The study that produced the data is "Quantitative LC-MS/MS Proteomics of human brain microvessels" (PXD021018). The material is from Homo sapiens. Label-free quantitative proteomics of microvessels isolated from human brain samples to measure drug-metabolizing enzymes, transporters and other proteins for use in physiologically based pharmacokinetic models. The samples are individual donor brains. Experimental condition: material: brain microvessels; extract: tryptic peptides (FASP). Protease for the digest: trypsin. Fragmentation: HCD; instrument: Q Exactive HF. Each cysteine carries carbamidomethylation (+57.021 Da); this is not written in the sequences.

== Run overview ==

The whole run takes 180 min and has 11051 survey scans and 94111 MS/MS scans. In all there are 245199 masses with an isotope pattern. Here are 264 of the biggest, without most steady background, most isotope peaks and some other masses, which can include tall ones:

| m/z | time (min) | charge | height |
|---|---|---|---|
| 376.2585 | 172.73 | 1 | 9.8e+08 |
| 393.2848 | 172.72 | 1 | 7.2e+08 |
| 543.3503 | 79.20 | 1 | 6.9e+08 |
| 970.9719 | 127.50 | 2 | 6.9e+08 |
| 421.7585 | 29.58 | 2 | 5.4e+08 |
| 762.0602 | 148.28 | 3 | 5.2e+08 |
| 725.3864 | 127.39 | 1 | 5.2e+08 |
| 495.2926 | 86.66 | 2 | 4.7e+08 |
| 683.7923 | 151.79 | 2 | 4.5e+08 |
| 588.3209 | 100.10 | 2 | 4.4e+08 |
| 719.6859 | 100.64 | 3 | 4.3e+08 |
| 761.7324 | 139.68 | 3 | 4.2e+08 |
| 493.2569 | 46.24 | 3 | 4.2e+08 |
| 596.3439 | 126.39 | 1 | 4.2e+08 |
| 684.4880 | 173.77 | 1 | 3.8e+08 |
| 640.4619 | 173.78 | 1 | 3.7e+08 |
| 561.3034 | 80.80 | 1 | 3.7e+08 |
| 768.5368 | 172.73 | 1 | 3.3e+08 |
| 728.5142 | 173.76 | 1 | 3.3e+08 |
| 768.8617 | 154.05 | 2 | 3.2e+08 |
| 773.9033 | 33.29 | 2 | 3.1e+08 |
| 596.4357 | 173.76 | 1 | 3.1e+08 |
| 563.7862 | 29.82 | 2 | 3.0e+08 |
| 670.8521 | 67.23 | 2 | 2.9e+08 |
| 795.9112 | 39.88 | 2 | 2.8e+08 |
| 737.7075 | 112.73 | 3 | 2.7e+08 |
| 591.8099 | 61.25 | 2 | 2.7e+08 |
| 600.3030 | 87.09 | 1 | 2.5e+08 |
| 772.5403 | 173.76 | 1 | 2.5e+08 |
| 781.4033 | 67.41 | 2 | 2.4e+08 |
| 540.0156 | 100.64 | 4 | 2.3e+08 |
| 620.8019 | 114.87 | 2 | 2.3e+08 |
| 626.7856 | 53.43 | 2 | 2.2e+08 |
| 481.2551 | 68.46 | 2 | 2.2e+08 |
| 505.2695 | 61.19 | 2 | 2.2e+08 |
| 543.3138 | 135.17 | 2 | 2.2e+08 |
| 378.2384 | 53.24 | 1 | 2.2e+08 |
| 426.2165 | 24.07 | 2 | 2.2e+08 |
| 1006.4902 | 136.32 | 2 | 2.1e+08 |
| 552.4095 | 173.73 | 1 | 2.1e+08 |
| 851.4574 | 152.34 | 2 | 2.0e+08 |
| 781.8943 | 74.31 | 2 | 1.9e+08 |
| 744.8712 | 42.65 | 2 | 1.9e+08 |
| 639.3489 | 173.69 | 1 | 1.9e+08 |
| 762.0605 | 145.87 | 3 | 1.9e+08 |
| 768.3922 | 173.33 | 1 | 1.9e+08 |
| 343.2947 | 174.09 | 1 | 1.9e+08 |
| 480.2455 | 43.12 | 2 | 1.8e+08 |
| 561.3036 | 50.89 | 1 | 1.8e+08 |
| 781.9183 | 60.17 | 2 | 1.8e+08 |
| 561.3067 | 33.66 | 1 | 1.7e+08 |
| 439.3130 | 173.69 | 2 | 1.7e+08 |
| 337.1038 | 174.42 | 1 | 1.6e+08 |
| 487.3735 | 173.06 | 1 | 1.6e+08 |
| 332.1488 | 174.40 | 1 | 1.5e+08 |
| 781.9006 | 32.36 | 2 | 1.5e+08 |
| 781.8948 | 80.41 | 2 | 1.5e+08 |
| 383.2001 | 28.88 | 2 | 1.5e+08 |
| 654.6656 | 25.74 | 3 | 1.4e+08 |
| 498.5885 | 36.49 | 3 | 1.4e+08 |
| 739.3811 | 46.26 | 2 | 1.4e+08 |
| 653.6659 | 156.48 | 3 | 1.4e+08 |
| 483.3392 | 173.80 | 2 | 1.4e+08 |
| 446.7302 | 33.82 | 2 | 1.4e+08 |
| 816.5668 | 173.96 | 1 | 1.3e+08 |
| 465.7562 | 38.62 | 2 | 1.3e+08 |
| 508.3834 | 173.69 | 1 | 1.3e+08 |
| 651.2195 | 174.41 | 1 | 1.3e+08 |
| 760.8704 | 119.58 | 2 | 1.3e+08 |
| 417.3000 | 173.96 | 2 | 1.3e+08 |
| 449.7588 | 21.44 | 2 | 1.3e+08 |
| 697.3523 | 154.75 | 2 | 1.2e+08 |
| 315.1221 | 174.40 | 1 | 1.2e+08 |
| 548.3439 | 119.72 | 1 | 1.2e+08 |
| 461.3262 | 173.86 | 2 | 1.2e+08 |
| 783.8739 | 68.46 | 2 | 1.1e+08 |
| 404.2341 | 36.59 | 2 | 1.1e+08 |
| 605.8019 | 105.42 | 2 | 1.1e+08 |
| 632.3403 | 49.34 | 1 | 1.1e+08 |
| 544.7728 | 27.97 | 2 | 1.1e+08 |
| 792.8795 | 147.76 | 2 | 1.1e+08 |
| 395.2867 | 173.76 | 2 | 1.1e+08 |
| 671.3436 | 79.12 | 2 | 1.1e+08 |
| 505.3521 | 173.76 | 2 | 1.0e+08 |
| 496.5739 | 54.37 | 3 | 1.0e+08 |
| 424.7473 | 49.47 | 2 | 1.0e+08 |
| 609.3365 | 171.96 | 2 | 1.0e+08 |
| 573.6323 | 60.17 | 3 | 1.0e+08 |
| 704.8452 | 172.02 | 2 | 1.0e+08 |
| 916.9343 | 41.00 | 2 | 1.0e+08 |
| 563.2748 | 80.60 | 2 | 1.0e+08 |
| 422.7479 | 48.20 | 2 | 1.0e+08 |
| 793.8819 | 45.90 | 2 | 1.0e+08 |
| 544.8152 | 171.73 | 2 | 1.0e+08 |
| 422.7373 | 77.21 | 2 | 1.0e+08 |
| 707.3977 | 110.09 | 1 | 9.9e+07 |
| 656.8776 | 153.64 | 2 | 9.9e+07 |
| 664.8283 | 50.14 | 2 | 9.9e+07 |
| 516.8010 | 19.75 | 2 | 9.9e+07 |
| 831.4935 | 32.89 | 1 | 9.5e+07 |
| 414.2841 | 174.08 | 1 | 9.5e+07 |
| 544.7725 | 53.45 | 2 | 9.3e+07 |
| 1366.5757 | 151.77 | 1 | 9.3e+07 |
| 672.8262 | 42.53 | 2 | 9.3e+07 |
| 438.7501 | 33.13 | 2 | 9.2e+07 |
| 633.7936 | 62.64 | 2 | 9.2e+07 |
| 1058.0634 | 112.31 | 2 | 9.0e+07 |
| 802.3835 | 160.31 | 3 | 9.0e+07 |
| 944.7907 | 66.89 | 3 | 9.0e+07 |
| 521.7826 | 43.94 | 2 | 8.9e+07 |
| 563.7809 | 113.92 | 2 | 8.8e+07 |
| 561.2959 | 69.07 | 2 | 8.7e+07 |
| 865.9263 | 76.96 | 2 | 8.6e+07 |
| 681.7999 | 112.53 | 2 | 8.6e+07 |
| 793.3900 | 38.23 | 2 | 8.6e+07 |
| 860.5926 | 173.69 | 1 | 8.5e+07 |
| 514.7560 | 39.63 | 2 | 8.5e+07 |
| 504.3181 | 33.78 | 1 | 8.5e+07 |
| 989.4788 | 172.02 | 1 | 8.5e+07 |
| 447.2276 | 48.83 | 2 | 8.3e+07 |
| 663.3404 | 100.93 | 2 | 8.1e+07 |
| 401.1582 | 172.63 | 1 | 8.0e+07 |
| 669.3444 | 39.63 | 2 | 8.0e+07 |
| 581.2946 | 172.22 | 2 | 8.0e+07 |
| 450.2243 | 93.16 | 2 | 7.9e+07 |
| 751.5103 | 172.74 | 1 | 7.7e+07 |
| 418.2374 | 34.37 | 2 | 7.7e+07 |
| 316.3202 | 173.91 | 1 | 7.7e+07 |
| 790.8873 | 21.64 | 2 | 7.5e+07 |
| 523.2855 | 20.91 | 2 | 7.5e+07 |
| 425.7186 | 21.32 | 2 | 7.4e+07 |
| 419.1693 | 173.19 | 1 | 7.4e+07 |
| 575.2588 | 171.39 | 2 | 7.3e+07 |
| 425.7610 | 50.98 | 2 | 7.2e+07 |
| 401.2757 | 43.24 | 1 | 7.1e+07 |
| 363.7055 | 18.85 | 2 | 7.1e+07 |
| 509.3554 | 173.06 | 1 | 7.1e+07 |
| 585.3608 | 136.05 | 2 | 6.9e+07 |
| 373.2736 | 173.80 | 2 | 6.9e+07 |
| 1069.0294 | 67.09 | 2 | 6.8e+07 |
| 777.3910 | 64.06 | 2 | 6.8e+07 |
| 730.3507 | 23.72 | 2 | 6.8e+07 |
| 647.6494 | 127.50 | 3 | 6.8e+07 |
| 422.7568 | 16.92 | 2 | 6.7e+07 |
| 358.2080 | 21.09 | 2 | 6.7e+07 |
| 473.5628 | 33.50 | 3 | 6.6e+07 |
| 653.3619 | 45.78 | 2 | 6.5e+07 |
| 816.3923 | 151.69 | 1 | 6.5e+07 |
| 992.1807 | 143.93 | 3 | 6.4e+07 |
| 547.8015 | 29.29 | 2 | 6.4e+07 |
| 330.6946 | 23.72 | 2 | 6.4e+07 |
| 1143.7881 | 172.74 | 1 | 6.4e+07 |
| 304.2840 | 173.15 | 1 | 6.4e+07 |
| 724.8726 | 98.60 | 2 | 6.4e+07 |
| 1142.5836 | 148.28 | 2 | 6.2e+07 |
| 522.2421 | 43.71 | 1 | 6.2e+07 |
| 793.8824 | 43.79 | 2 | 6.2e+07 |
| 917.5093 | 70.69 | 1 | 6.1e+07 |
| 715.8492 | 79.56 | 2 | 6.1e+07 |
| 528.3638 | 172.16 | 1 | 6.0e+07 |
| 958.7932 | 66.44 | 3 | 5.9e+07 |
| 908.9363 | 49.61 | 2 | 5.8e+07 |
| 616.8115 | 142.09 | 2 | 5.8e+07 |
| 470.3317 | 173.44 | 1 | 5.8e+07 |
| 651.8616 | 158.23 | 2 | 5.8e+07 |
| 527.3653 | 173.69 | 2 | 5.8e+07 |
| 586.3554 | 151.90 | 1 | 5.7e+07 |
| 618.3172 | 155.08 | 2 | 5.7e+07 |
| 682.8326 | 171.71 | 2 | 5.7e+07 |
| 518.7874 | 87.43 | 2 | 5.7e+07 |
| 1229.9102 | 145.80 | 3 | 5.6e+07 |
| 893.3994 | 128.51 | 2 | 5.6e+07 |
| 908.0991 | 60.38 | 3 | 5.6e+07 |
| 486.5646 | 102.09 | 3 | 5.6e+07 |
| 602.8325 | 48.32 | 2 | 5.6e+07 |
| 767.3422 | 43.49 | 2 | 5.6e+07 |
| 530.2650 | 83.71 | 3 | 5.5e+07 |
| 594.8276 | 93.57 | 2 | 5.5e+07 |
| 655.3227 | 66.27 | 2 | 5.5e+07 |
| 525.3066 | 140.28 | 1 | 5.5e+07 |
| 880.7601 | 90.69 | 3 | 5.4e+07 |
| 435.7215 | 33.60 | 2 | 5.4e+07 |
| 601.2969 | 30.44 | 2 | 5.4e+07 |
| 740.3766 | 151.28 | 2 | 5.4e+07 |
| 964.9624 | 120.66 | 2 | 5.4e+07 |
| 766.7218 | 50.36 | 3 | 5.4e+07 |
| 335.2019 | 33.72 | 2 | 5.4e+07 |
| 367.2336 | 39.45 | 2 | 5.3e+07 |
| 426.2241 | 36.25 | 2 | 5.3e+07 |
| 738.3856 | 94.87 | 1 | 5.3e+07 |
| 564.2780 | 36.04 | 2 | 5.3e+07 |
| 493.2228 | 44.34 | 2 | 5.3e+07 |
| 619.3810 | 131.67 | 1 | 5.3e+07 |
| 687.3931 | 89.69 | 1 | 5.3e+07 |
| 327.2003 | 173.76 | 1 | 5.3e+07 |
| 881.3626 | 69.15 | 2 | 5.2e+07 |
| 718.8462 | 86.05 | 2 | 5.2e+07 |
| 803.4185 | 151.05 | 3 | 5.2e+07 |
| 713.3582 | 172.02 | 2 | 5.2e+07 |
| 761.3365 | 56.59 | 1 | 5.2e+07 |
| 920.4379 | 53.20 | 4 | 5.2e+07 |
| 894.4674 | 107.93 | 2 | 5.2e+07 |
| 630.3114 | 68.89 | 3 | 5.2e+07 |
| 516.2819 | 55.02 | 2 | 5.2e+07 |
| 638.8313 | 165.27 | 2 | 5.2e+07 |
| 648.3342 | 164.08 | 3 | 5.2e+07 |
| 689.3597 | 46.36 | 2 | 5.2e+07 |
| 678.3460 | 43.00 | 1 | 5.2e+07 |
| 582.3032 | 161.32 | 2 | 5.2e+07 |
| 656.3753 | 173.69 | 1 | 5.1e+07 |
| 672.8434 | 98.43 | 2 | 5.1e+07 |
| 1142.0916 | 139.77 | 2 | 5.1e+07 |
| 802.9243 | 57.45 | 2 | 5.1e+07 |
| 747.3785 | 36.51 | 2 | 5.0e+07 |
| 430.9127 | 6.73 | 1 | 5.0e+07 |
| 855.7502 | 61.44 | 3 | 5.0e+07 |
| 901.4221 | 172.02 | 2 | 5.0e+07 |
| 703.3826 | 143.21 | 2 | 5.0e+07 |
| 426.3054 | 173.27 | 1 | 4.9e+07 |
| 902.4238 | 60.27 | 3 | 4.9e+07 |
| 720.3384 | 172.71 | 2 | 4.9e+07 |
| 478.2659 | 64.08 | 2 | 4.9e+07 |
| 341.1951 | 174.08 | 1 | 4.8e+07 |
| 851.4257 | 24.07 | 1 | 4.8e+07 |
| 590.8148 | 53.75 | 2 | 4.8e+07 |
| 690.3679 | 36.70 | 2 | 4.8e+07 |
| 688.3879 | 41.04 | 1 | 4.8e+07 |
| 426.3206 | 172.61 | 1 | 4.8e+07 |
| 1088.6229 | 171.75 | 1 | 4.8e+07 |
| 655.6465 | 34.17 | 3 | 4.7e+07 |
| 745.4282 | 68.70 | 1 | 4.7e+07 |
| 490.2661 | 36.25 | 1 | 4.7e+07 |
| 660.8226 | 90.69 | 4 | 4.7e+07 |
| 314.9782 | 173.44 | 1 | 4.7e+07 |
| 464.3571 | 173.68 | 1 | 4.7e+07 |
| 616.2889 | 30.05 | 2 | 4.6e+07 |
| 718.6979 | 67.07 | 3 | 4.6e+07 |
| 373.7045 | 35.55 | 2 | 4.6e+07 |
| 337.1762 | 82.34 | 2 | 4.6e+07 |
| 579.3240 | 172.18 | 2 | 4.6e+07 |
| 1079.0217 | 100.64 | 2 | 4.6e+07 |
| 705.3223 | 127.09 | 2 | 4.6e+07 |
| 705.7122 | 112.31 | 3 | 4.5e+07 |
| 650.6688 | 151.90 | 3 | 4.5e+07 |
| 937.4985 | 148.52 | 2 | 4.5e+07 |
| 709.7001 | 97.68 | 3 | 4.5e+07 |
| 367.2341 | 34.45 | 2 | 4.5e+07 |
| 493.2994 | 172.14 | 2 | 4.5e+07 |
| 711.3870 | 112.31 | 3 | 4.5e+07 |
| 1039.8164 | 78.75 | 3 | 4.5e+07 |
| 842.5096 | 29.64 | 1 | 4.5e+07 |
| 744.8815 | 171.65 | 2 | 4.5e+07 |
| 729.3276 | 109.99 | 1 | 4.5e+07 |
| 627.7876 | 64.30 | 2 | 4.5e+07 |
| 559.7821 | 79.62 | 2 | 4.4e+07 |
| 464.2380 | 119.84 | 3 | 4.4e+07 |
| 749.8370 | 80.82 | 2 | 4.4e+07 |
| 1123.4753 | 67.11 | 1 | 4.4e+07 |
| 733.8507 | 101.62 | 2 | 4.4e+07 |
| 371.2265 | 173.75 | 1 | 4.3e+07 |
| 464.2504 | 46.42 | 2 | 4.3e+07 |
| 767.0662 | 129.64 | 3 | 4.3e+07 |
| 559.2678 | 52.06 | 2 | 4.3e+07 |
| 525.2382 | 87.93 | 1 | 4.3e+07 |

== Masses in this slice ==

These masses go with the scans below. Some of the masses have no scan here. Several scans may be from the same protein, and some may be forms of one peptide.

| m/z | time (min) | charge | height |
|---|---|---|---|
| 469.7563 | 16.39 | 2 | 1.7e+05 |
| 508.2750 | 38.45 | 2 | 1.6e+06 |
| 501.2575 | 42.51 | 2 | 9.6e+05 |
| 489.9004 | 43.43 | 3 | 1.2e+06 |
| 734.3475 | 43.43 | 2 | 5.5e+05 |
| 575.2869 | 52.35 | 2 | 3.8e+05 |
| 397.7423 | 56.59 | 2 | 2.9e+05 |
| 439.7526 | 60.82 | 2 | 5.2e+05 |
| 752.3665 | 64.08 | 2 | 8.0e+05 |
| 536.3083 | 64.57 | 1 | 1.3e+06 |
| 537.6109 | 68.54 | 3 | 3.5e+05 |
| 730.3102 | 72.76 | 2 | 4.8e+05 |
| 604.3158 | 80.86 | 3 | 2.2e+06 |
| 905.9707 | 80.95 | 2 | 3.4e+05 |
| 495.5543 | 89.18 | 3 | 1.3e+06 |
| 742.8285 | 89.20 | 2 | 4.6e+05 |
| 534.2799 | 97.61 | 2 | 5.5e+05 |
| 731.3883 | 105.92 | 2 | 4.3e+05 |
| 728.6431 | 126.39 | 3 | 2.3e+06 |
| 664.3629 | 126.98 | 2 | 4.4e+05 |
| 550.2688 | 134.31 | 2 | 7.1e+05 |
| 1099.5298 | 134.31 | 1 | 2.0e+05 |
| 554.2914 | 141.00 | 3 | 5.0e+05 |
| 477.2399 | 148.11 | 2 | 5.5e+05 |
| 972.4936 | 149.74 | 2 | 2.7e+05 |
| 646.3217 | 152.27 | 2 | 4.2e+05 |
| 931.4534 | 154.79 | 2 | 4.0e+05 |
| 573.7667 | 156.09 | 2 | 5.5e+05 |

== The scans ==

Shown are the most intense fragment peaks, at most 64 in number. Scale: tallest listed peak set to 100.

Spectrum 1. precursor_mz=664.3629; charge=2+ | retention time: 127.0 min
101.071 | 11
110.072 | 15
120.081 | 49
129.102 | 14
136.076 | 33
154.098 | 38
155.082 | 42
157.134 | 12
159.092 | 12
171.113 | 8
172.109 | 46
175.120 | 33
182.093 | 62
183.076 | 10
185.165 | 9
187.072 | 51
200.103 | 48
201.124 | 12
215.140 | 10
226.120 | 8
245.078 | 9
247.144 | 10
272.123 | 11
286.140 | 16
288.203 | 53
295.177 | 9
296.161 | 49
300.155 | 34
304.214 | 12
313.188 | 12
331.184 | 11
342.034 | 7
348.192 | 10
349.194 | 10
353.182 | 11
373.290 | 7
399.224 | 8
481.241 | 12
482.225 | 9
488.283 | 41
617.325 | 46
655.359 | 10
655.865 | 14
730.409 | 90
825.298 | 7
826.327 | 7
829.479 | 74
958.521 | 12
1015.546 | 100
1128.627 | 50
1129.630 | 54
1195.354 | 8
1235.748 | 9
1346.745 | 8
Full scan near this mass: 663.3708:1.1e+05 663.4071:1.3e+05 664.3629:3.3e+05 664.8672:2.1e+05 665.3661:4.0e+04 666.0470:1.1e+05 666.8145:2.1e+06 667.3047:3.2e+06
Interpretation: QALGEVIEAELR, firm, 99%
From: Phenylalanine--tRNA ligase alpha subunit (FARSA, Q9Y285)
Assigned peaks: a(1) (101.071), int(LG) (171.113), a(2) (172.109), y(1) (175.120), b(2)-H2O (182.093), b(2)-NH3 (183.076), int(GE) (187.072), b(2) (200.103), int(GEV) (286.140), y(2) (288.203), b(3)-H2O (295.177), b(3)-NH3 (296.161), int(LGE) (300.155), b(3) (313.188), b(4)-NH3 (353.182), int(LGEV) (399.224), b(5)-H2O (481.241), b(5)-NH3 (482.225), y(4) (488.283), y(5) (617.325), prec-H2O++ (655.359), prec-H2O++ isotope (655.865), y(6) (730.409), y(7) (829.479), y(8) (958.521), y(9) (1015.546), y(10) (1128.627), y(10) isotope (1129.630)

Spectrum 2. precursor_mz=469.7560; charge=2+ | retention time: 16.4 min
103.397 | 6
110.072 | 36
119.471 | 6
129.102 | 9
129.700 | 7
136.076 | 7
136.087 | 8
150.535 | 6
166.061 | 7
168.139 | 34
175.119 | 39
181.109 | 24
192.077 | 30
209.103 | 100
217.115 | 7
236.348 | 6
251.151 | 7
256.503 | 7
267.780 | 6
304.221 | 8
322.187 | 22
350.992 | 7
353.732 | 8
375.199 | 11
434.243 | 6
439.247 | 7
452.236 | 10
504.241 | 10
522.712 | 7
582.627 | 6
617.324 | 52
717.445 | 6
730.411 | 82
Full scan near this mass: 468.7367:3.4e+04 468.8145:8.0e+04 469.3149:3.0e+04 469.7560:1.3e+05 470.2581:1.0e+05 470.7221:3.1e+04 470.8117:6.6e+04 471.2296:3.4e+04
Interpretation: AHLLEAER, firm, 99%
From: ProSAAS (PCSK1N, Q9UHG2)
Assigned peaks: imm H (110.072), y(1) (175.119), a(2) (181.109), b(2) (209.103), int(HL) (251.151), b(3) (322.187), y(3) (375.199), y(4) (504.241), y(5) (617.324), y(6) (730.411)

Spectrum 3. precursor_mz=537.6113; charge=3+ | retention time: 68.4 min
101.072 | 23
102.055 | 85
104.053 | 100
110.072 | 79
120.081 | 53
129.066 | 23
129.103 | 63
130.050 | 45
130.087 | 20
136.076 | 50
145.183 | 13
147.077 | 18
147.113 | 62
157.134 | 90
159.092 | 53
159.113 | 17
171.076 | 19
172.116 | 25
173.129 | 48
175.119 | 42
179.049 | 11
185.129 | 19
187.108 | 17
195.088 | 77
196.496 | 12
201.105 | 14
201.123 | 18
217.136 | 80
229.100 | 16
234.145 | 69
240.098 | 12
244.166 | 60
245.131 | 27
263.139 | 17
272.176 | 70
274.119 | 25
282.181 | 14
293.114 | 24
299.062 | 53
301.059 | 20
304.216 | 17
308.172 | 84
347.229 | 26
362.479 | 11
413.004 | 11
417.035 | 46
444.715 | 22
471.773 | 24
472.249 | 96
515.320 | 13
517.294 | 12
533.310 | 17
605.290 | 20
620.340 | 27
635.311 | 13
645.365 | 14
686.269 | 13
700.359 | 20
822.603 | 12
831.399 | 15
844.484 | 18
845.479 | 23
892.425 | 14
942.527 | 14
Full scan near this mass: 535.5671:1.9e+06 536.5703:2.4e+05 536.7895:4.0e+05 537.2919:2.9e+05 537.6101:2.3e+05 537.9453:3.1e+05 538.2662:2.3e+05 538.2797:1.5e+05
Interpretation: GHIPTEEQVSWLSK, firm, 99%
From: Citrate synthase, mitochondrial (CS, O75390)
Assigned peaks: imm Q (101.072), imm E (102.055), imm H (110.072), y(1)-H2O (129.103), y(1)-NH3 (130.087), y(1) (147.113), imm W (159.092), b(2) (195.088), y(2) (234.145), b(3) (308.172), y(3) (347.229), y(4) (533.310), y(5) (620.340), b(6) (635.311), y(12)-NH3++ (700.359), b(8) (892.425)

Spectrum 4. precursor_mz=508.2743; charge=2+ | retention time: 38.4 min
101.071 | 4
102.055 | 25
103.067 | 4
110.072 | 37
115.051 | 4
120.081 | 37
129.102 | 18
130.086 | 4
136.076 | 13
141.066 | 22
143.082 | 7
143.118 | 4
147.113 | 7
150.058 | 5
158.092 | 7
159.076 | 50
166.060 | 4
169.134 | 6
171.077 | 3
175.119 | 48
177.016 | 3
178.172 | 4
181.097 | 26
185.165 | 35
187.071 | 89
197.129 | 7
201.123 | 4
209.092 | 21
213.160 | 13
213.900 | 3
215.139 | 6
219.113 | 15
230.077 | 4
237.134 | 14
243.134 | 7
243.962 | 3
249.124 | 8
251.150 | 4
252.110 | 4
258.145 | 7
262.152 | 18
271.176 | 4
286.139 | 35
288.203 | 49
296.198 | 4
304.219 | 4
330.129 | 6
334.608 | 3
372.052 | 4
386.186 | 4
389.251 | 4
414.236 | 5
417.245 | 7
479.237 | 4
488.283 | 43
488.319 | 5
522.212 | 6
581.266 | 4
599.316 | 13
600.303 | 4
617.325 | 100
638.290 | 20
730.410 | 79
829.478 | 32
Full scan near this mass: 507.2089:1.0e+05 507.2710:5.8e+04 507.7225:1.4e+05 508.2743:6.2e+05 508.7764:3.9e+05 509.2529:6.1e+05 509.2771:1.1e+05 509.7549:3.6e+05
Compared with scan 1, the neutral mass is about 312.18 Da lighter. Shared peaks include scan 1's y(1), y(2), y(4), y(5), y(6) and y(7).
Interpretation: GEVIEAELR, firm, 99%
From: Phenylalanine--tRNA ligase alpha subunit (FARSA, Q9Y285)
Assigned peaks: imm E (102.055), y(1)-NH3 (158.092), a(2) (159.076), y(1) (175.119), int(VI-CO) (185.165), b(2) (187.071), int(VI) (213.160), int(IE-CO) (215.139), int(IE) (243.134), a(3) (258.145), y(2)-NH3 (271.176), b(3) (286.139), y(2) (288.203), int(EAE) (330.129), y(3) (417.245), y(4) (488.283), y(5)-H2O (599.316), y(5)-NH3 (600.303), y(5) (617.325), y(6) (730.410), y(7) (829.478)

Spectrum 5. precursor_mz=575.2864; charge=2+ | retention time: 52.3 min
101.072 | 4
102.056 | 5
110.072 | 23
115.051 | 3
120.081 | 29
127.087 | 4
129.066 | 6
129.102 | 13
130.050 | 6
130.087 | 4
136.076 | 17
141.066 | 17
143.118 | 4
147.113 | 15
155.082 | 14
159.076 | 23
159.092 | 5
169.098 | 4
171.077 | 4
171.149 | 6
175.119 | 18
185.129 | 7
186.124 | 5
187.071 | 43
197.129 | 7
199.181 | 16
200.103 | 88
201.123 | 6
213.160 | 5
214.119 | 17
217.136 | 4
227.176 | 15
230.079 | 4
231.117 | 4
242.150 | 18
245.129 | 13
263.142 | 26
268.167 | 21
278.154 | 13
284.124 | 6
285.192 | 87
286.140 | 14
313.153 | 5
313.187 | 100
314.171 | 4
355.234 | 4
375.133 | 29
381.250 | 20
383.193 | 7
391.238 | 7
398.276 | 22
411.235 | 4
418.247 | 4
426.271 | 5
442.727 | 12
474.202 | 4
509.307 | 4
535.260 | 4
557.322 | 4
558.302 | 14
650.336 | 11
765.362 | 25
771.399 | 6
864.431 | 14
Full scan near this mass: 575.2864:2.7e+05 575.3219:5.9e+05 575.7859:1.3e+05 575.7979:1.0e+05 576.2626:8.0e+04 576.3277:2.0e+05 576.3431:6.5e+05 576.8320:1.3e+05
Interpretation: GEVVDCVIMK, firm, 99%
From: DAZ-associated protein 1 (DAZAP1, Q96EP5)
Assigned peaks: imm E (102.056), y(1)-H2O (129.102), y(1)-NH3 (130.087), y(1) (147.113), a(2) (159.076), b(2) (187.071), y(2) (278.154), b(3) (286.140), y(3) (391.238), y(5) (650.336), y(6) (765.362), y(7) (864.431)

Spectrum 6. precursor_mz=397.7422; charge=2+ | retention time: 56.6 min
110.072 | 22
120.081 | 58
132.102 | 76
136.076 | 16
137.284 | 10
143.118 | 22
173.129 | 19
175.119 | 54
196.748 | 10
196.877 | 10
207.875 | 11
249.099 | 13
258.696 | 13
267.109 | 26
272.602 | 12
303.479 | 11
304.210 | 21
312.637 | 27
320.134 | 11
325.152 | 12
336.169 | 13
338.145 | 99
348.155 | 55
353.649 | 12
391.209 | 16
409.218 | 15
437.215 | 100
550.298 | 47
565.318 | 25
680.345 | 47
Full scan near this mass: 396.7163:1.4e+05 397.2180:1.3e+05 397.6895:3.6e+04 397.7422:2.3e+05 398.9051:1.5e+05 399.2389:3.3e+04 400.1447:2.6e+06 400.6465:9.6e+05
Interpretation: EHAVIIL, good, 95%
From: 1-acyl-sn-glycerol-3-phosphate acyltransferase gamma (AGPAT3, Q9NRZ7)
Assigned peaks: imm H (110.072), y(1) (132.102), b(2)-H2O (249.099), b(2) (267.109), b(3)-H2O (320.134), b(3) (338.145), a(4) (409.218), b(4) (437.215), b(5) (550.298)

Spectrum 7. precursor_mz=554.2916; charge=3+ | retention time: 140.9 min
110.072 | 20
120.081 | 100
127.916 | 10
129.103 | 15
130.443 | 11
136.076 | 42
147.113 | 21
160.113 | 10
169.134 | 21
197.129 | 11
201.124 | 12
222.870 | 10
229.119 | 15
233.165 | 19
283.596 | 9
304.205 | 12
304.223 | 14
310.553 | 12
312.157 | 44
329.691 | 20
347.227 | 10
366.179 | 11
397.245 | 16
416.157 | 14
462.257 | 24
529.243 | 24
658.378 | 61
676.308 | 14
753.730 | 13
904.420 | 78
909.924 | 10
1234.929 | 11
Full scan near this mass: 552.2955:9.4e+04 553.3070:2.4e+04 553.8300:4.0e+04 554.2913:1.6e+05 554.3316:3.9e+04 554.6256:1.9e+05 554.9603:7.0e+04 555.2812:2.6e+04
Interpretation: FLDHYLDVPVDLSK, good, 90%
From: Lon protease homolog, mitochondrial (LONP1, P36776)
Assigned peaks: imm H (110.072), imm F (120.081), y(1)-H2O (129.103), imm Y (136.076), y(1) (147.113), int(VP-CO) (169.134), int(VP) (197.129), int(LS) (201.124), int(LD) (229.119), a(2) (233.165), int(DVP) (312.157), y(6)++ (329.691), y(3) (347.227), int(LDH) (366.179), int(DHY) (416.157), y(4) (462.257), int(LDHY) (529.243), y(6) (658.378), b(5) (676.308), b(7) (904.420)

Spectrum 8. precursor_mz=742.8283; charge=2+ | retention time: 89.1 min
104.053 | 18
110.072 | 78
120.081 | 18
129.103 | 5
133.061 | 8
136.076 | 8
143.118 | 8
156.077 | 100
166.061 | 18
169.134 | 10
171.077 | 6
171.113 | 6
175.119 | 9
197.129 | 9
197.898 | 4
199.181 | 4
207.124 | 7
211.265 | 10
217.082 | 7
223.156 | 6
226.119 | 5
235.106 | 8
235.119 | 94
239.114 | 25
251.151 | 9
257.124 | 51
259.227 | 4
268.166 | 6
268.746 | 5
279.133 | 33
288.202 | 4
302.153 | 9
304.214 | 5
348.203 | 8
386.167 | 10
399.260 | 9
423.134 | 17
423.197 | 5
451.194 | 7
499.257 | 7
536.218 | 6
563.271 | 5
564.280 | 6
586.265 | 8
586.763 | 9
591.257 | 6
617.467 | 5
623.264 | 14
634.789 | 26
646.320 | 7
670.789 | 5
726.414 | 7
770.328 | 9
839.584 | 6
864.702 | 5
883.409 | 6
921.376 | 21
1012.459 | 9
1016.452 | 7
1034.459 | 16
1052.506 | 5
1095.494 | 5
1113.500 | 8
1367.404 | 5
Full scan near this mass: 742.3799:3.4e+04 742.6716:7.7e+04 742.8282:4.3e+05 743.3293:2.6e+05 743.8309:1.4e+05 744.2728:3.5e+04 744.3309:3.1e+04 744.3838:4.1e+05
Interpretation: TDPHLCDFLETH, firm, 99%
From: Ferritin light chain (FTL, P02792)
Assigned peaks: imm H (110.072), imm F (120.081), y(1) (156.077), int(PH-CO) (207.124), b(2) (217.082), int(HL-CO) (223.156), int(PH) (235.119), y(2)-H2O (239.114), int(HL) (251.151), y(2) (257.124), int(PHL) (348.203), y(3) (386.167), int(CDF) (423.134), a(4) (423.197), b(4) (451.194), y(4) (499.257), int(LCDF) (536.218), b(5) (564.280), y(9)++ (586.265), y(9)++ isotope (586.763), int(PHLCD) (623.264), y(10)++ (634.789), y(5) (646.320), int(PHLCDF) (770.328), y(7) (921.376), y(8)-H2O (1016.452), y(8) (1034.459)

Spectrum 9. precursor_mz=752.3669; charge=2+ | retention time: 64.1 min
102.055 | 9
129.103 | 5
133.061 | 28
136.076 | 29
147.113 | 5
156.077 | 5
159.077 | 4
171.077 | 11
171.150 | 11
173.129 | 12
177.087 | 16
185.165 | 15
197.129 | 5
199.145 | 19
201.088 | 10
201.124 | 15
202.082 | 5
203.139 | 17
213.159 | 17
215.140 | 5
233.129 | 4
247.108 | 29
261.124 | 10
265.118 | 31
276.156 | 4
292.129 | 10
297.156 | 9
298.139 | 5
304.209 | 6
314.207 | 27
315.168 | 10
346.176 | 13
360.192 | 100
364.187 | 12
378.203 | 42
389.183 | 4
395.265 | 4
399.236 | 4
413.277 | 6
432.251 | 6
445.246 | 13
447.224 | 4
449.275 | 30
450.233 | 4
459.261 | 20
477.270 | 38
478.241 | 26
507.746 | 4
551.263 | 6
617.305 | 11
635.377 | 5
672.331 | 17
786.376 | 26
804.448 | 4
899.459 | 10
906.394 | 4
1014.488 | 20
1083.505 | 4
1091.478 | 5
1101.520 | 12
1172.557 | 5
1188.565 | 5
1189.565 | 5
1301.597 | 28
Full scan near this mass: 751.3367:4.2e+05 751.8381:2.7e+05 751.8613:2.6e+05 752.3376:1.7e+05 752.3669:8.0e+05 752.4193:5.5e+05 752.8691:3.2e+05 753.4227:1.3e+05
Interpretation: RLEASDGGLDSAELA, firm, 99%
From: Phenylalanine--tRNA ligase alpha subunit (FARSA, Q9Y285)
Assigned peaks: imm E (102.055), y(2) (203.139), b(3) (399.236), b(9)++ (450.233), b(10)++ (507.746), b(11)++ (551.263), b(6) (672.331), b(8) (786.376), b(9) (899.459), b(10) (1014.488), b(11)-H2O (1083.505), b(11) (1101.520), b(12) (1172.557), b(13) (1301.597)

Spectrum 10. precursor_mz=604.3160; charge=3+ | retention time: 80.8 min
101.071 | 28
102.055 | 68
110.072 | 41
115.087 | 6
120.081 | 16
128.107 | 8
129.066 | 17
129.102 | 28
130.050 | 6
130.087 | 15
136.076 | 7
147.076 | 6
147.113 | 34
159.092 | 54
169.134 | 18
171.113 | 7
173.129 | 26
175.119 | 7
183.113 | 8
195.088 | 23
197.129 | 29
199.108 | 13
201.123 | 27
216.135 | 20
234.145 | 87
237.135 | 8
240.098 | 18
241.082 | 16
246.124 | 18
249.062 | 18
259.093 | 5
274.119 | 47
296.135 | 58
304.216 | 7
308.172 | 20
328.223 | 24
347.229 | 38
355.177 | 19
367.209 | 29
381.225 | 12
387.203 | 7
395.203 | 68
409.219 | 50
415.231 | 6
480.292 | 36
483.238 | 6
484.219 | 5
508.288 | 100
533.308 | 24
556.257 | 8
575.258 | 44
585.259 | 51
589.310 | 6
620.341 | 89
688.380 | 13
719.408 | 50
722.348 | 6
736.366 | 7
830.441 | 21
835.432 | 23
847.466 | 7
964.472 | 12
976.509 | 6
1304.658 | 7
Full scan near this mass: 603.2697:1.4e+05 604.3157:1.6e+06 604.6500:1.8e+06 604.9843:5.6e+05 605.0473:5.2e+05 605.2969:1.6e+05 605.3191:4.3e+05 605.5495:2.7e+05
Compared with scan 3, the neutral mass is about 200.11 Da heavier. Recurring here: scan 3's y(1), y(2), y(3), y(4) and y(5). Moved by the same mass: that scan's b(2) to 395.203 (b(4) here), b(3) to 508.288 (b(5) here), b(6) to 835.432 (b(8) here).
Interpretation: VTGHIPTEEQVSWLSK, firm, 99%
From: Citrate synthase, mitochondrial (CS, O75390)
Assigned peaks: imm Q (101.071), imm E (102.055), imm H (110.072), y(1)-H2O (129.102), y(1)-NH3 (130.087), y(1) (147.113), imm W (159.092), int(PT-CO) (171.113), a(2) (173.129), b(2)-H2O (183.113), int(GH) (195.088), int(PT) (199.108), b(2) (201.123), y(2)-H2O (216.135), y(2) (234.145), int(EE-H2O) (241.082), int(SW-CO) (246.124), int(EE) (259.093), int(SW) (274.119), int(TGH) (296.135), int(GHI) (308.172), y(3) (347.229), a(4) (367.209), int(SWL) (387.203), b(4) (395.203), int(TGHI) (409.219), y(7)-H2O++ (415.231), a(5) (480.292), b(5) (508.288), y(4) (533.308), y(5) (620.341), b(7)-H2O (688.380), y(6) (719.408), y(7)-NH3 (830.441), b(8) (835.432), y(7) (847.466), b(9) (964.472), y(8) (976.509)

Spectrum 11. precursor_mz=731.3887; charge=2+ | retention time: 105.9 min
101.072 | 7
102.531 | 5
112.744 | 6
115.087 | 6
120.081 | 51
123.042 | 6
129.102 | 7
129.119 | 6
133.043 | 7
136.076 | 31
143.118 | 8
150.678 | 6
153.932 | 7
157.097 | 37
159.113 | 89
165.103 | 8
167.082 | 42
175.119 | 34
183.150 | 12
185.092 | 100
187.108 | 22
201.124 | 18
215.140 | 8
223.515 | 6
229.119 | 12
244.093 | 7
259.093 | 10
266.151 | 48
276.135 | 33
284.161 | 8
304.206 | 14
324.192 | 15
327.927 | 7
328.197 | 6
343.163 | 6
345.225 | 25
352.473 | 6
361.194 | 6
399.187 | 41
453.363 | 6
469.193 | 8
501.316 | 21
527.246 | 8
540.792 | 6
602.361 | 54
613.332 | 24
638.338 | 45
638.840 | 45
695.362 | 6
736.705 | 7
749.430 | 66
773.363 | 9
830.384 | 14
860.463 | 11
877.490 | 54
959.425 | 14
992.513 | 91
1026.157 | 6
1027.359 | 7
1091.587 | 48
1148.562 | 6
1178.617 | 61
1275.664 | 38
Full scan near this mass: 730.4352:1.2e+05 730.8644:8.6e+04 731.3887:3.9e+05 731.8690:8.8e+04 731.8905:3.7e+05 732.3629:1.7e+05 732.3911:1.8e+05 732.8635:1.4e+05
Interpretation: SVPSVDQFTGVGIR, firm, 99%
From: Structural maintenance of chromosomes protein 3 (SMC3, Q9UQE7)
Assigned peaks: imm Q (101.072), imm F (120.081), int(GV-CO) (129.102), int(GV) (157.097), a(2) (159.113), int(PS-H2O) (167.082), y(1) (175.119), int(PS) (185.092), b(2) (187.108), int(DQ) (244.093), b(3)-H2O (266.151), int(QF) (276.135), b(3) (284.161), y(3)-NH3 (328.197), int(VDQ) (343.163), y(3) (345.225), int(PSVD) (399.187), y(5) (501.316), int(PSVDQ) (527.246), y(6) (602.361), y(12)++ (638.338), y(12)++ isotope (638.840), y(7) (749.430), y(8)-NH3 (860.463), y(8) (877.490), y(9) (992.513), y(10) (1091.587), y(11) (1178.617), y(12) (1275.664)

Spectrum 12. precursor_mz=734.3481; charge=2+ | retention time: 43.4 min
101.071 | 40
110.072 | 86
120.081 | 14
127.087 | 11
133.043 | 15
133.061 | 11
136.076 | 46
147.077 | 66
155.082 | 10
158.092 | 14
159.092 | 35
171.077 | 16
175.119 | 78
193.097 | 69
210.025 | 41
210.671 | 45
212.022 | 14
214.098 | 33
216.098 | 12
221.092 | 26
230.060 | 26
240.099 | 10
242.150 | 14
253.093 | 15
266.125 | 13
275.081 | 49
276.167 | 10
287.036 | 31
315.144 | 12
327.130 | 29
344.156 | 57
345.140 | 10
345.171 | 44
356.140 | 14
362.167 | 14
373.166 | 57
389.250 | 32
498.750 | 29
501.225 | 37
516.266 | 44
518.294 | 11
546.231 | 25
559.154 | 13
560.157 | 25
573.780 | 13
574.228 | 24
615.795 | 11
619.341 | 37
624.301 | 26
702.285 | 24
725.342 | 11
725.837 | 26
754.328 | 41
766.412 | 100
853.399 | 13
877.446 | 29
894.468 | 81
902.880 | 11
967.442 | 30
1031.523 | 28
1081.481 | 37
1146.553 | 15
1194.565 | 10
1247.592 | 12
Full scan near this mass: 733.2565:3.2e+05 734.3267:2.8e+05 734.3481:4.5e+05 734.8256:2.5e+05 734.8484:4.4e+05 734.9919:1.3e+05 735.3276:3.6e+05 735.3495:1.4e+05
Interpretation: GYTDHQFTELTR, firm, 99%
From: Citrate synthase, mitochondrial (CS, O75390)
Assigned peaks: imm Q (101.071), imm H (110.072), imm F (120.081), imm Y (136.076), y(1)-NH3 (158.092), y(1) (175.119), a(2) (193.097), b(2) (221.092), int(DH) (253.093), int(HQ) (266.125), y(2) (276.167), y(3) (389.250), y(8)++ (516.266), y(4) (518.294), a(5) (546.231), y(9)++ (573.780), b(5) (574.228), y(10)-NH3++ (615.795), y(5) (619.341), y(10)++ (624.301), b(6) (702.285), prec-H2O++ (725.342), prec-NH3++ (725.837), y(6) (766.412), y(7)-NH3 (877.446), y(7) (894.468), y(8) (1031.523), y(9) (1146.553), y(10) (1247.592)

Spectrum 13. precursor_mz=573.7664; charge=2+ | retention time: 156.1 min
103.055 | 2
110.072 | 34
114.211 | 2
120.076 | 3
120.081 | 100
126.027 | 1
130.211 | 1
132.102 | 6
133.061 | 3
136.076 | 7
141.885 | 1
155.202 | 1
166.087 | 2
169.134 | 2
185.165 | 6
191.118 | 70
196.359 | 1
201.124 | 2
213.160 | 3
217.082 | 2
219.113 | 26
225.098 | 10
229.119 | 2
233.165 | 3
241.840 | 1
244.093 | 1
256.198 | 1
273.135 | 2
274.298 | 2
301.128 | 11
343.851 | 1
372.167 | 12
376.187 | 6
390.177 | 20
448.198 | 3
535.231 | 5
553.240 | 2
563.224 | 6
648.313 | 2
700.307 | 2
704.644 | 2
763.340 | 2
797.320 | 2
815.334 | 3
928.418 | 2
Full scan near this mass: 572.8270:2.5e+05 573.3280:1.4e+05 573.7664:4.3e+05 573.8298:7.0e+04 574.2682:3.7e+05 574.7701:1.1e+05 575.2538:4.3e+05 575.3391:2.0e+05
Interpretation: AFLDFYHSF, firm, 99%
From: Rho guanine nucleotide exchange factor 1 (ARHGEF1, Q92888)
Assigned peaks: imm H (110.072), imm F (120.081), imm Y (136.076), y(1) (166.087), a(2) (191.118), int(LD-CO) (201.124), b(2) (219.113), int(HS) (225.098), int(LD) (229.119), int(YH-CO) (273.135), int(YH) (301.128), y(3)-H2O (372.167), int(FLD) (376.187), y(3) (390.177), int(FYH) (448.198), y(4)-H2O (535.231), y(4) (553.240), int(DFYH) (563.224), y(5) (700.307), y(6)-H2O (797.320), y(6) (815.334), y(7) (928.418)

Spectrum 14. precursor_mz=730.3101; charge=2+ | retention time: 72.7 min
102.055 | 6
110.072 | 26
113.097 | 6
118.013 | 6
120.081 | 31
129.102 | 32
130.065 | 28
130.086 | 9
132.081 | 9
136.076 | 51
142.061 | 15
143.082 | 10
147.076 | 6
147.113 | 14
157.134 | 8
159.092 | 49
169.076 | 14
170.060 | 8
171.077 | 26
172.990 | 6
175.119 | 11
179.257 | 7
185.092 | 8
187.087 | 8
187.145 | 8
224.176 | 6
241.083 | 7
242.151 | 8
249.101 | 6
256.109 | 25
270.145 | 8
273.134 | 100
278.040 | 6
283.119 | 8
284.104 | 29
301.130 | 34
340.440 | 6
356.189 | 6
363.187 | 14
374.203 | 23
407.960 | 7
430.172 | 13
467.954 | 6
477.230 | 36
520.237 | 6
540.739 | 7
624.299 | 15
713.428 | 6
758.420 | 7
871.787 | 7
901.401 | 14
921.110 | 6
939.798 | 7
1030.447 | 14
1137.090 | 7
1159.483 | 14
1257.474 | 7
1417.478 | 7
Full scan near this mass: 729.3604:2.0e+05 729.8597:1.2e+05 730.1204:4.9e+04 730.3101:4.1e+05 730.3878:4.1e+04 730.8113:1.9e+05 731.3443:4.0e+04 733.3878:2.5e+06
Interpretation: NWEEGGYFNTDK, firm, 99%
From: Fatty acid CoA ligase Acsl3 (ACSL3, O95573)
Assigned peaks: imm E (102.055), imm F (120.081), y(1)-H2O (129.102), y(1)-NH3 (130.086), imm Y (136.076), y(1) (147.113), imm W (159.092), a(2) (273.134), b(2)-H2O (283.119), b(2)-NH3 (284.104), b(2) (301.130), y(3) (363.187), b(3) (430.172), y(4) (477.230), y(5) (624.299), y(8) (901.401), y(9) (1030.447), y(10) (1159.483)

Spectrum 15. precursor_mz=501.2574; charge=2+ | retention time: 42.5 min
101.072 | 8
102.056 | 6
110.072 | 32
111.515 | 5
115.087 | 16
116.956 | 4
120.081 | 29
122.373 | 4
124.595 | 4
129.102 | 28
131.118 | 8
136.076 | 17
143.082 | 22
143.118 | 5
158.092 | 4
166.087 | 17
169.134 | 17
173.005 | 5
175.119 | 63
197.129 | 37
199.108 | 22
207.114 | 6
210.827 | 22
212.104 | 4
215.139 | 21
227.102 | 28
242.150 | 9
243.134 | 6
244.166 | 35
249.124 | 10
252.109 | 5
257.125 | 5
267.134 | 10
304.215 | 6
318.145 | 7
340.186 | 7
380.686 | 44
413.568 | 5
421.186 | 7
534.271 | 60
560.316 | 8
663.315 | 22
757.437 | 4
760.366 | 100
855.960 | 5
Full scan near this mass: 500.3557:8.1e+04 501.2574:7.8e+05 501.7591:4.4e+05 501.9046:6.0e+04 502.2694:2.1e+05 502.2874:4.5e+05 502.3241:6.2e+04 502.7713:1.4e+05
Interpretation: AAVPEIMDR, firm, 99%
From: Fatty acid CoA ligase Acsl3 (ACSL3, O95573) (or a close relative)
Assigned peaks: imm E (102.056), a(2) (115.087), b(2) (143.082), y(1)-NH3 (158.092), int(VP-CO) (169.134), y(1) (175.119), int(VP) (197.129), int(PE-CO) (199.108), int(EI-CO) (215.139), int(PE) (227.102), b(3) (242.150), int(EI) (243.134), int(PEI) (340.186), y(6)++ (380.686), y(3) (421.186), y(4) (534.271), y(5) (663.315), y(6) (760.366)

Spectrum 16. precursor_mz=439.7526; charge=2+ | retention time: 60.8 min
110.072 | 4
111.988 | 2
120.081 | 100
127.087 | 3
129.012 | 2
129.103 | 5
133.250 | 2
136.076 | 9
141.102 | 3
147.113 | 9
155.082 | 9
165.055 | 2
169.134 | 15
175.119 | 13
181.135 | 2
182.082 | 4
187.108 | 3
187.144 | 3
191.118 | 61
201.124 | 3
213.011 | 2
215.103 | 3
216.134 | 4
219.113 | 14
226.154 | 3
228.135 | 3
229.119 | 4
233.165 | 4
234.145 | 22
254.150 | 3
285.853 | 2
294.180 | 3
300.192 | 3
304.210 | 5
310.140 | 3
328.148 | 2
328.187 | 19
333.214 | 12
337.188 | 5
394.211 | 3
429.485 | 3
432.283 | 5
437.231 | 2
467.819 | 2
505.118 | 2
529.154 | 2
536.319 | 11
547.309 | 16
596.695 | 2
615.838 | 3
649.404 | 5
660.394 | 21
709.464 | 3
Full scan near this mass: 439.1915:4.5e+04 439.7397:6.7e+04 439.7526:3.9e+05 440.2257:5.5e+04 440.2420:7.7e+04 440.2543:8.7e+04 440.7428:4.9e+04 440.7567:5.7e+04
Interpretation: AFLDVVSK, firm, 99%
From: Rap1 GTPase-GDP dissociation stimulator 1 (RAP1GDS1, P52306)
Assigned peaks: imm F (120.081), y(1)-H2O (129.103), y(1) (147.113), int(VS) (187.108), a(2) (191.118), int(LD-CO) (201.124), int(DV) (215.103), y(2)-H2O (216.134), b(2) (219.113), int(LD) (229.119), y(2) (234.145), int(LDV) (328.187), y(3) (333.214), y(4) (432.283), y(5) (547.309), y(6) (660.394)

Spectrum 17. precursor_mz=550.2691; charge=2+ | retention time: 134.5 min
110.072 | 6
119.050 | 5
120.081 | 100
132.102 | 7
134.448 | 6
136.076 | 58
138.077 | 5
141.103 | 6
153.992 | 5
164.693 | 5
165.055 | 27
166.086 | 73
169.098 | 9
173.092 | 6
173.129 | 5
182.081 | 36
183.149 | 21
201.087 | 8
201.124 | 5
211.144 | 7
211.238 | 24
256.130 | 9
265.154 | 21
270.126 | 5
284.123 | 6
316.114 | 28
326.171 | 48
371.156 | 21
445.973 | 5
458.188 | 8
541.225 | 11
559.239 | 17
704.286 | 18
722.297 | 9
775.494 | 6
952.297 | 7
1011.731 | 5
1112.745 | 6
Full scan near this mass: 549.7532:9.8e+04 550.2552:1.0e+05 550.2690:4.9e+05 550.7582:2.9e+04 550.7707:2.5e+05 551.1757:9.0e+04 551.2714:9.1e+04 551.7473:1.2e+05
Interpretation: SPASDTYIVF, firm, 99%
From: Nascent polypeptide-associated complex subunit alpha (NACA, Q13765)
Assigned peaks: imm F (120.081), imm Y (136.076), int(PA-CO) (141.103), y(1) (166.086), int(PA) (169.098), b(3) (256.130), y(2) (265.154), int(PASD) (371.156), b(5) (458.188), b(6)-H2O (541.225), b(6) (559.239), b(7)-H2O (704.286), b(7) (722.297)

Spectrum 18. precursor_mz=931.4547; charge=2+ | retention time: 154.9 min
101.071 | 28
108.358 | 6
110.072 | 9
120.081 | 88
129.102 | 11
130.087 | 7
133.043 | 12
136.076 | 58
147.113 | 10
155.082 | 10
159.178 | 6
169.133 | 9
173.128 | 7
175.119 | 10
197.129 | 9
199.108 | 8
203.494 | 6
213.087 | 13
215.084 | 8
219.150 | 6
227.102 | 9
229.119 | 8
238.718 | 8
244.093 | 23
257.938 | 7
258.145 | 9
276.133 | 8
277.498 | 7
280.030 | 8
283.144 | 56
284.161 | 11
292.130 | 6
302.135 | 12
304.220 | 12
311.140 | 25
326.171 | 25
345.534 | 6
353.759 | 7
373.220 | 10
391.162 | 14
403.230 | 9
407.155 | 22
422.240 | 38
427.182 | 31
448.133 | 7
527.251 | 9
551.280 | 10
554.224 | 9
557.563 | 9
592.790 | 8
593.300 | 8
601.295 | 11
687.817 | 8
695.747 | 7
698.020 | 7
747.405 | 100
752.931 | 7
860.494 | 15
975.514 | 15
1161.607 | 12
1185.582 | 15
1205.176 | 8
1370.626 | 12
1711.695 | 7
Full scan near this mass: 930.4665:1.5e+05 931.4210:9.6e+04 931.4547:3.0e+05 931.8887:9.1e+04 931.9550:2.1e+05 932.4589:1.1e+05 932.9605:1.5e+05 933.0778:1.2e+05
Interpretation: FYQDFSVDIPVEFQK, firm, 99%
From: Secretory carrier-associated membrane protein 1 (SCAMP1, O15126)
Assigned peaks: imm Q (101.071), imm F (120.081), y(1)-H2O (129.102), y(1)-NH3 (130.087), imm Y (136.076), y(1) (147.113), int(PV-CO) (169.133), int(PV) (197.129), int(DI) (229.119), int(QD) (244.093), y(2)-NH3 (258.145), int(FQ) (276.133), a(2) (283.144), int(YQ) (292.130), int(SVD) (302.135), b(2) (311.140), int(DIP) (326.171), int(QDF) (391.162), int(YQD) (407.155), y(3) (422.240), y(4) (551.280), b(4) (554.224), int(PVEFQ) (601.295), y(6) (747.405), y(7) (860.494), y(8) (975.514), y(10) (1161.607)

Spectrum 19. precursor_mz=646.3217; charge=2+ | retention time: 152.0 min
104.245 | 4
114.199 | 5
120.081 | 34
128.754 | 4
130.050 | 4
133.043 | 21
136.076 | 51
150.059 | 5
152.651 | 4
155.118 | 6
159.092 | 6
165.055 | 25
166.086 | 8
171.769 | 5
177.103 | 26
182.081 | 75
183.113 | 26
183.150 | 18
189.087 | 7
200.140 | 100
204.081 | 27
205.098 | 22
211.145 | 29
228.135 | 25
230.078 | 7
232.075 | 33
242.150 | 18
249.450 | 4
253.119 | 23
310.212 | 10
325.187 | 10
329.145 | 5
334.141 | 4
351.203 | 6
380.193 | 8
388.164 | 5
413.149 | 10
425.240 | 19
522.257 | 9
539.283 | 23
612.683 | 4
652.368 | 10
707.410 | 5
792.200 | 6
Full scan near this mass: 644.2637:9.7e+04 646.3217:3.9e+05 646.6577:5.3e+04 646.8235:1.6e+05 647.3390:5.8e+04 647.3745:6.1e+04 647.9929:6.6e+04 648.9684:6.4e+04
Interpretation: NLPLVDNICAY, firm, 99%
From: Fatty acid CoA ligase Acsl3 (ACSL3, O95573)
Assigned peaks: imm C(cam) (133.043), imm Y (136.076), y(1) (182.081), int(LP-CO) (183.150), a(2) (200.140), int(CA-CO) (204.081), int(LP) (211.145), b(2) (228.135), int(DN) (230.078), int(CA) (232.075), y(2) (253.119), int(PLV) (310.212), b(3) (325.187), int(VDN) (329.145), int(NIC) (388.164), y(3) (413.149), int(PLVD) (425.240), int(PLVDN) (539.283), b(6) (652.368)

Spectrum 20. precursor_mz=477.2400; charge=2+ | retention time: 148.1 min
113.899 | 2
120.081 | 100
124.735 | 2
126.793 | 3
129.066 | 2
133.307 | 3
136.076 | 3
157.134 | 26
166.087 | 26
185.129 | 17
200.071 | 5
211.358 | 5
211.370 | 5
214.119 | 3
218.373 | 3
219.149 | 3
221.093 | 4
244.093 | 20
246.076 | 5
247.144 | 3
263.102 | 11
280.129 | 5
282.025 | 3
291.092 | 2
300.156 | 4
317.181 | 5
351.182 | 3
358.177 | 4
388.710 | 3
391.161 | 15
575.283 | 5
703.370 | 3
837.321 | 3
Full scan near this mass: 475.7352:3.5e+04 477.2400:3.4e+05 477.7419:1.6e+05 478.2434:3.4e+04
Interpretation: ALDQFVNF, firm, 98%
From: Structural maintenance of chromosomes protein 3 (SMC3, Q9UQE7)
Assigned peaks: imm F (120.081), a(2) (157.134), y(1) (166.087), b(2) (185.129), int(VN) (214.119), int(FV-CO) (219.149), int(DQ) (244.093), int(FV) (247.144), y(2)-NH3 (263.102), y(2) (280.129), b(3) (300.156), int(DQF) (391.161), b(5) (575.283)

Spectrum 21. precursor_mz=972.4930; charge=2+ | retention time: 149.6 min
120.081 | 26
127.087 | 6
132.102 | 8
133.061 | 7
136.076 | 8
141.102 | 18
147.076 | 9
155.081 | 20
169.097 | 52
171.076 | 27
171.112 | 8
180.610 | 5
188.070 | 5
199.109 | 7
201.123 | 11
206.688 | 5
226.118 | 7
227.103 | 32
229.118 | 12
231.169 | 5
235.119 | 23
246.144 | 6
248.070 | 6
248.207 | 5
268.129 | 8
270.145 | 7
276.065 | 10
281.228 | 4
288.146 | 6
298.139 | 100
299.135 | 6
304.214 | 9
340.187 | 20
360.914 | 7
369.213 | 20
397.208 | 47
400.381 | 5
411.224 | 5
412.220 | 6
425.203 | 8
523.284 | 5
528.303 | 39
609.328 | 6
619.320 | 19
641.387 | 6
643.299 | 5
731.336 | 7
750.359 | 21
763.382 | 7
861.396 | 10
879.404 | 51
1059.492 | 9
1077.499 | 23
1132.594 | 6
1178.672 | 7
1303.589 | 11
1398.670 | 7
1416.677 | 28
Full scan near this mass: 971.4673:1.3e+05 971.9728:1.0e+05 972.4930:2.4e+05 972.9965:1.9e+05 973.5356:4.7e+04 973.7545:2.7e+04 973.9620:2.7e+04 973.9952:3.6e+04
Interpretation: HPAELAMEPTPELPAEVL, firm, 99%
From: Lon protease homolog, mitochondrial (LONP1, P36776)
Assigned peaks: y(1) (132.102), y(2) (231.169), b(2) (235.119), b(3)-H2O (288.146), int(PAE) (298.139), int(PEL) (340.187), int(PAEV) (397.208), int(PAEL) (411.224), int(EPTP) (425.203), y(5) (528.303), b(6) (619.320), y(6) (641.387), b(12)-H2O++ (643.299), b(7) (750.359), b(8)-H2O (861.396), b(8) (879.404), b(10)-H2O (1059.492), b(10) (1077.499), b(12) (1303.589), b(13)-H2O (1398.670), b(13) (1416.677)

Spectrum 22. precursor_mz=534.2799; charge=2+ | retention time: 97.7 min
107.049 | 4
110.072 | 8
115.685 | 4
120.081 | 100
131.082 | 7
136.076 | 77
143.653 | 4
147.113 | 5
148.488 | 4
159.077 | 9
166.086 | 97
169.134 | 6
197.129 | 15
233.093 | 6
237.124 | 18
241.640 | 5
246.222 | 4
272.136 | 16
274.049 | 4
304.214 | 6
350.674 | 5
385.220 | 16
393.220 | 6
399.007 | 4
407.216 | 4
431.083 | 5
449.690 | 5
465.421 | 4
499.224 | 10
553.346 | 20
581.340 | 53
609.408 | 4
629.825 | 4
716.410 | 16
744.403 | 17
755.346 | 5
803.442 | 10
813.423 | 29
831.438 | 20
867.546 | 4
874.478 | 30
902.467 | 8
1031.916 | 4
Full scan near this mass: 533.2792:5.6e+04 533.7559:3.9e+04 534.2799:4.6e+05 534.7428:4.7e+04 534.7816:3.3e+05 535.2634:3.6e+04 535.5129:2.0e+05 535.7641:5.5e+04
Interpretation: DRIPVYSAF, firm, 99%
From: Endonuclease domain-containing 1 protein (ENDOD1, O94919)
Assigned peaks: imm F (120.081), int(SA-CO) (131.082), imm Y (136.076), int(SA) (159.077), y(1) (166.086), int(PV-CO) (169.134), int(PV) (197.129), y(2) (237.124), b(4)++ (241.640), b(2) (272.136), b(3) (385.220), b(7)-H2O++ (407.216), a(5) (553.346), b(5) (581.340), a(6) (716.410), b(6) (744.403), a(7) (803.442), b(7)-H2O (813.423), b(7) (831.438), a(8) (874.478), b(8) (902.467)

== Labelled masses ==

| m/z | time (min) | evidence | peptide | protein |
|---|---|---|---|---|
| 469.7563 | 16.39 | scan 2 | AHLLEAER | PCSK1N |
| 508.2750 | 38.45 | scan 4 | GEVIEAELR | FARSA |
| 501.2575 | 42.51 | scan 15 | AAVPEIMDR | ACSL3 (or a close relative) |
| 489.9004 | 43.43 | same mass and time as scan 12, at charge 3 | GYTDHQFTELTR | CS |
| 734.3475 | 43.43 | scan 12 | GYTDHQFTELTR | CS |
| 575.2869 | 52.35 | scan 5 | GEVVDCVIMK | DAZAP1 |
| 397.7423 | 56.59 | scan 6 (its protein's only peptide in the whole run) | EHAVIIL | AGPAT3 (rests on one peptide) |
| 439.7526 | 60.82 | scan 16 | AFLDVVSK | RAP1GDS1 |
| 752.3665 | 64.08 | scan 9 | RLEASDGGLDSAELA | FARSA |
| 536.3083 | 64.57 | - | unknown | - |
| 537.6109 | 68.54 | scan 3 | GHIPTEEQVSWLSK | CS |
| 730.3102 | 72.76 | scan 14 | NWEEGGYFNTDK | ACSL3 |
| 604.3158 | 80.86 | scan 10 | VTGHIPTEEQVSWLSK | CS |
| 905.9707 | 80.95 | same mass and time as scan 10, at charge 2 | VTGHIPTEEQVSWLSK | CS |
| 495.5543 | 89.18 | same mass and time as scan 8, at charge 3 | TDPHLCDFLETH | FTL |
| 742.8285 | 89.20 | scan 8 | TDPHLCDFLETH | FTL |
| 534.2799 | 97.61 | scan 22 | DRIPVYSAF | ENDOD1 |
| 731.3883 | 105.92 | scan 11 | SVPSVDQFTGVGIR | SMC3 |
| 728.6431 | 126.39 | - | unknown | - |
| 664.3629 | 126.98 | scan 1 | QALGEVIEAELR | FARSA |
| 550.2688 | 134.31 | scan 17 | SPASDTYIVF | NACA |
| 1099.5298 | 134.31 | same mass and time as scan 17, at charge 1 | SPASDTYIVF | NACA |
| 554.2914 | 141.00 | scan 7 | FLDHYLDVPVDLSK | LONP1 |
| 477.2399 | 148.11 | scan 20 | ALDQFVNF | SMC3 |
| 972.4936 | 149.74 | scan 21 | HPAELAMEPTPELPAEVL | LONP1 |
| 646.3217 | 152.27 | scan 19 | NLPLVDNICAY | ACSL3 |
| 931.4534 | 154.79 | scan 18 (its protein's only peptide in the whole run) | FYQDFSVDIPVEFQK | SCAMP1 (rests on one peptide) |
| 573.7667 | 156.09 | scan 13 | AFLDFYHSF | ARHGEF1 |

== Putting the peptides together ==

- Scans 1, 4 and 9: 3 peptides of Phenylalanine--tRNA ligase alpha subunit (FARSA, Q9Y285). These scans cover residues 13-27 and 45-56 of its 508 residues.
- Scans 3, 10 and 12: 3 peptides of Citrate synthase, mitochondrial (CS, O75390). These scans cover residues 124-139 and 245-256 of its 466 residues.
- Scans 7 and 21: 2 peptides of Lon protease homolog, mitochondrial (LONP1, P36776). These scans cover residues 254-271 and 619-632 of its 959 residues.
- Scans 11 and 20: 2 peptides of Structural maintenance of chromosomes protein 3 (SMC3, Q9UQE7). These scans cover residues 986-993 and 1086-1099 of its 1217 residues.
- Scans 14, 15 and 19: 3 peptides of Fatty acid CoA ligase Acsl3 (ACSL3, O95573). These scans cover residues 381-389, 510-521 and 603-613 of its 720 residues. 1 of the peptides could also come from a close relative.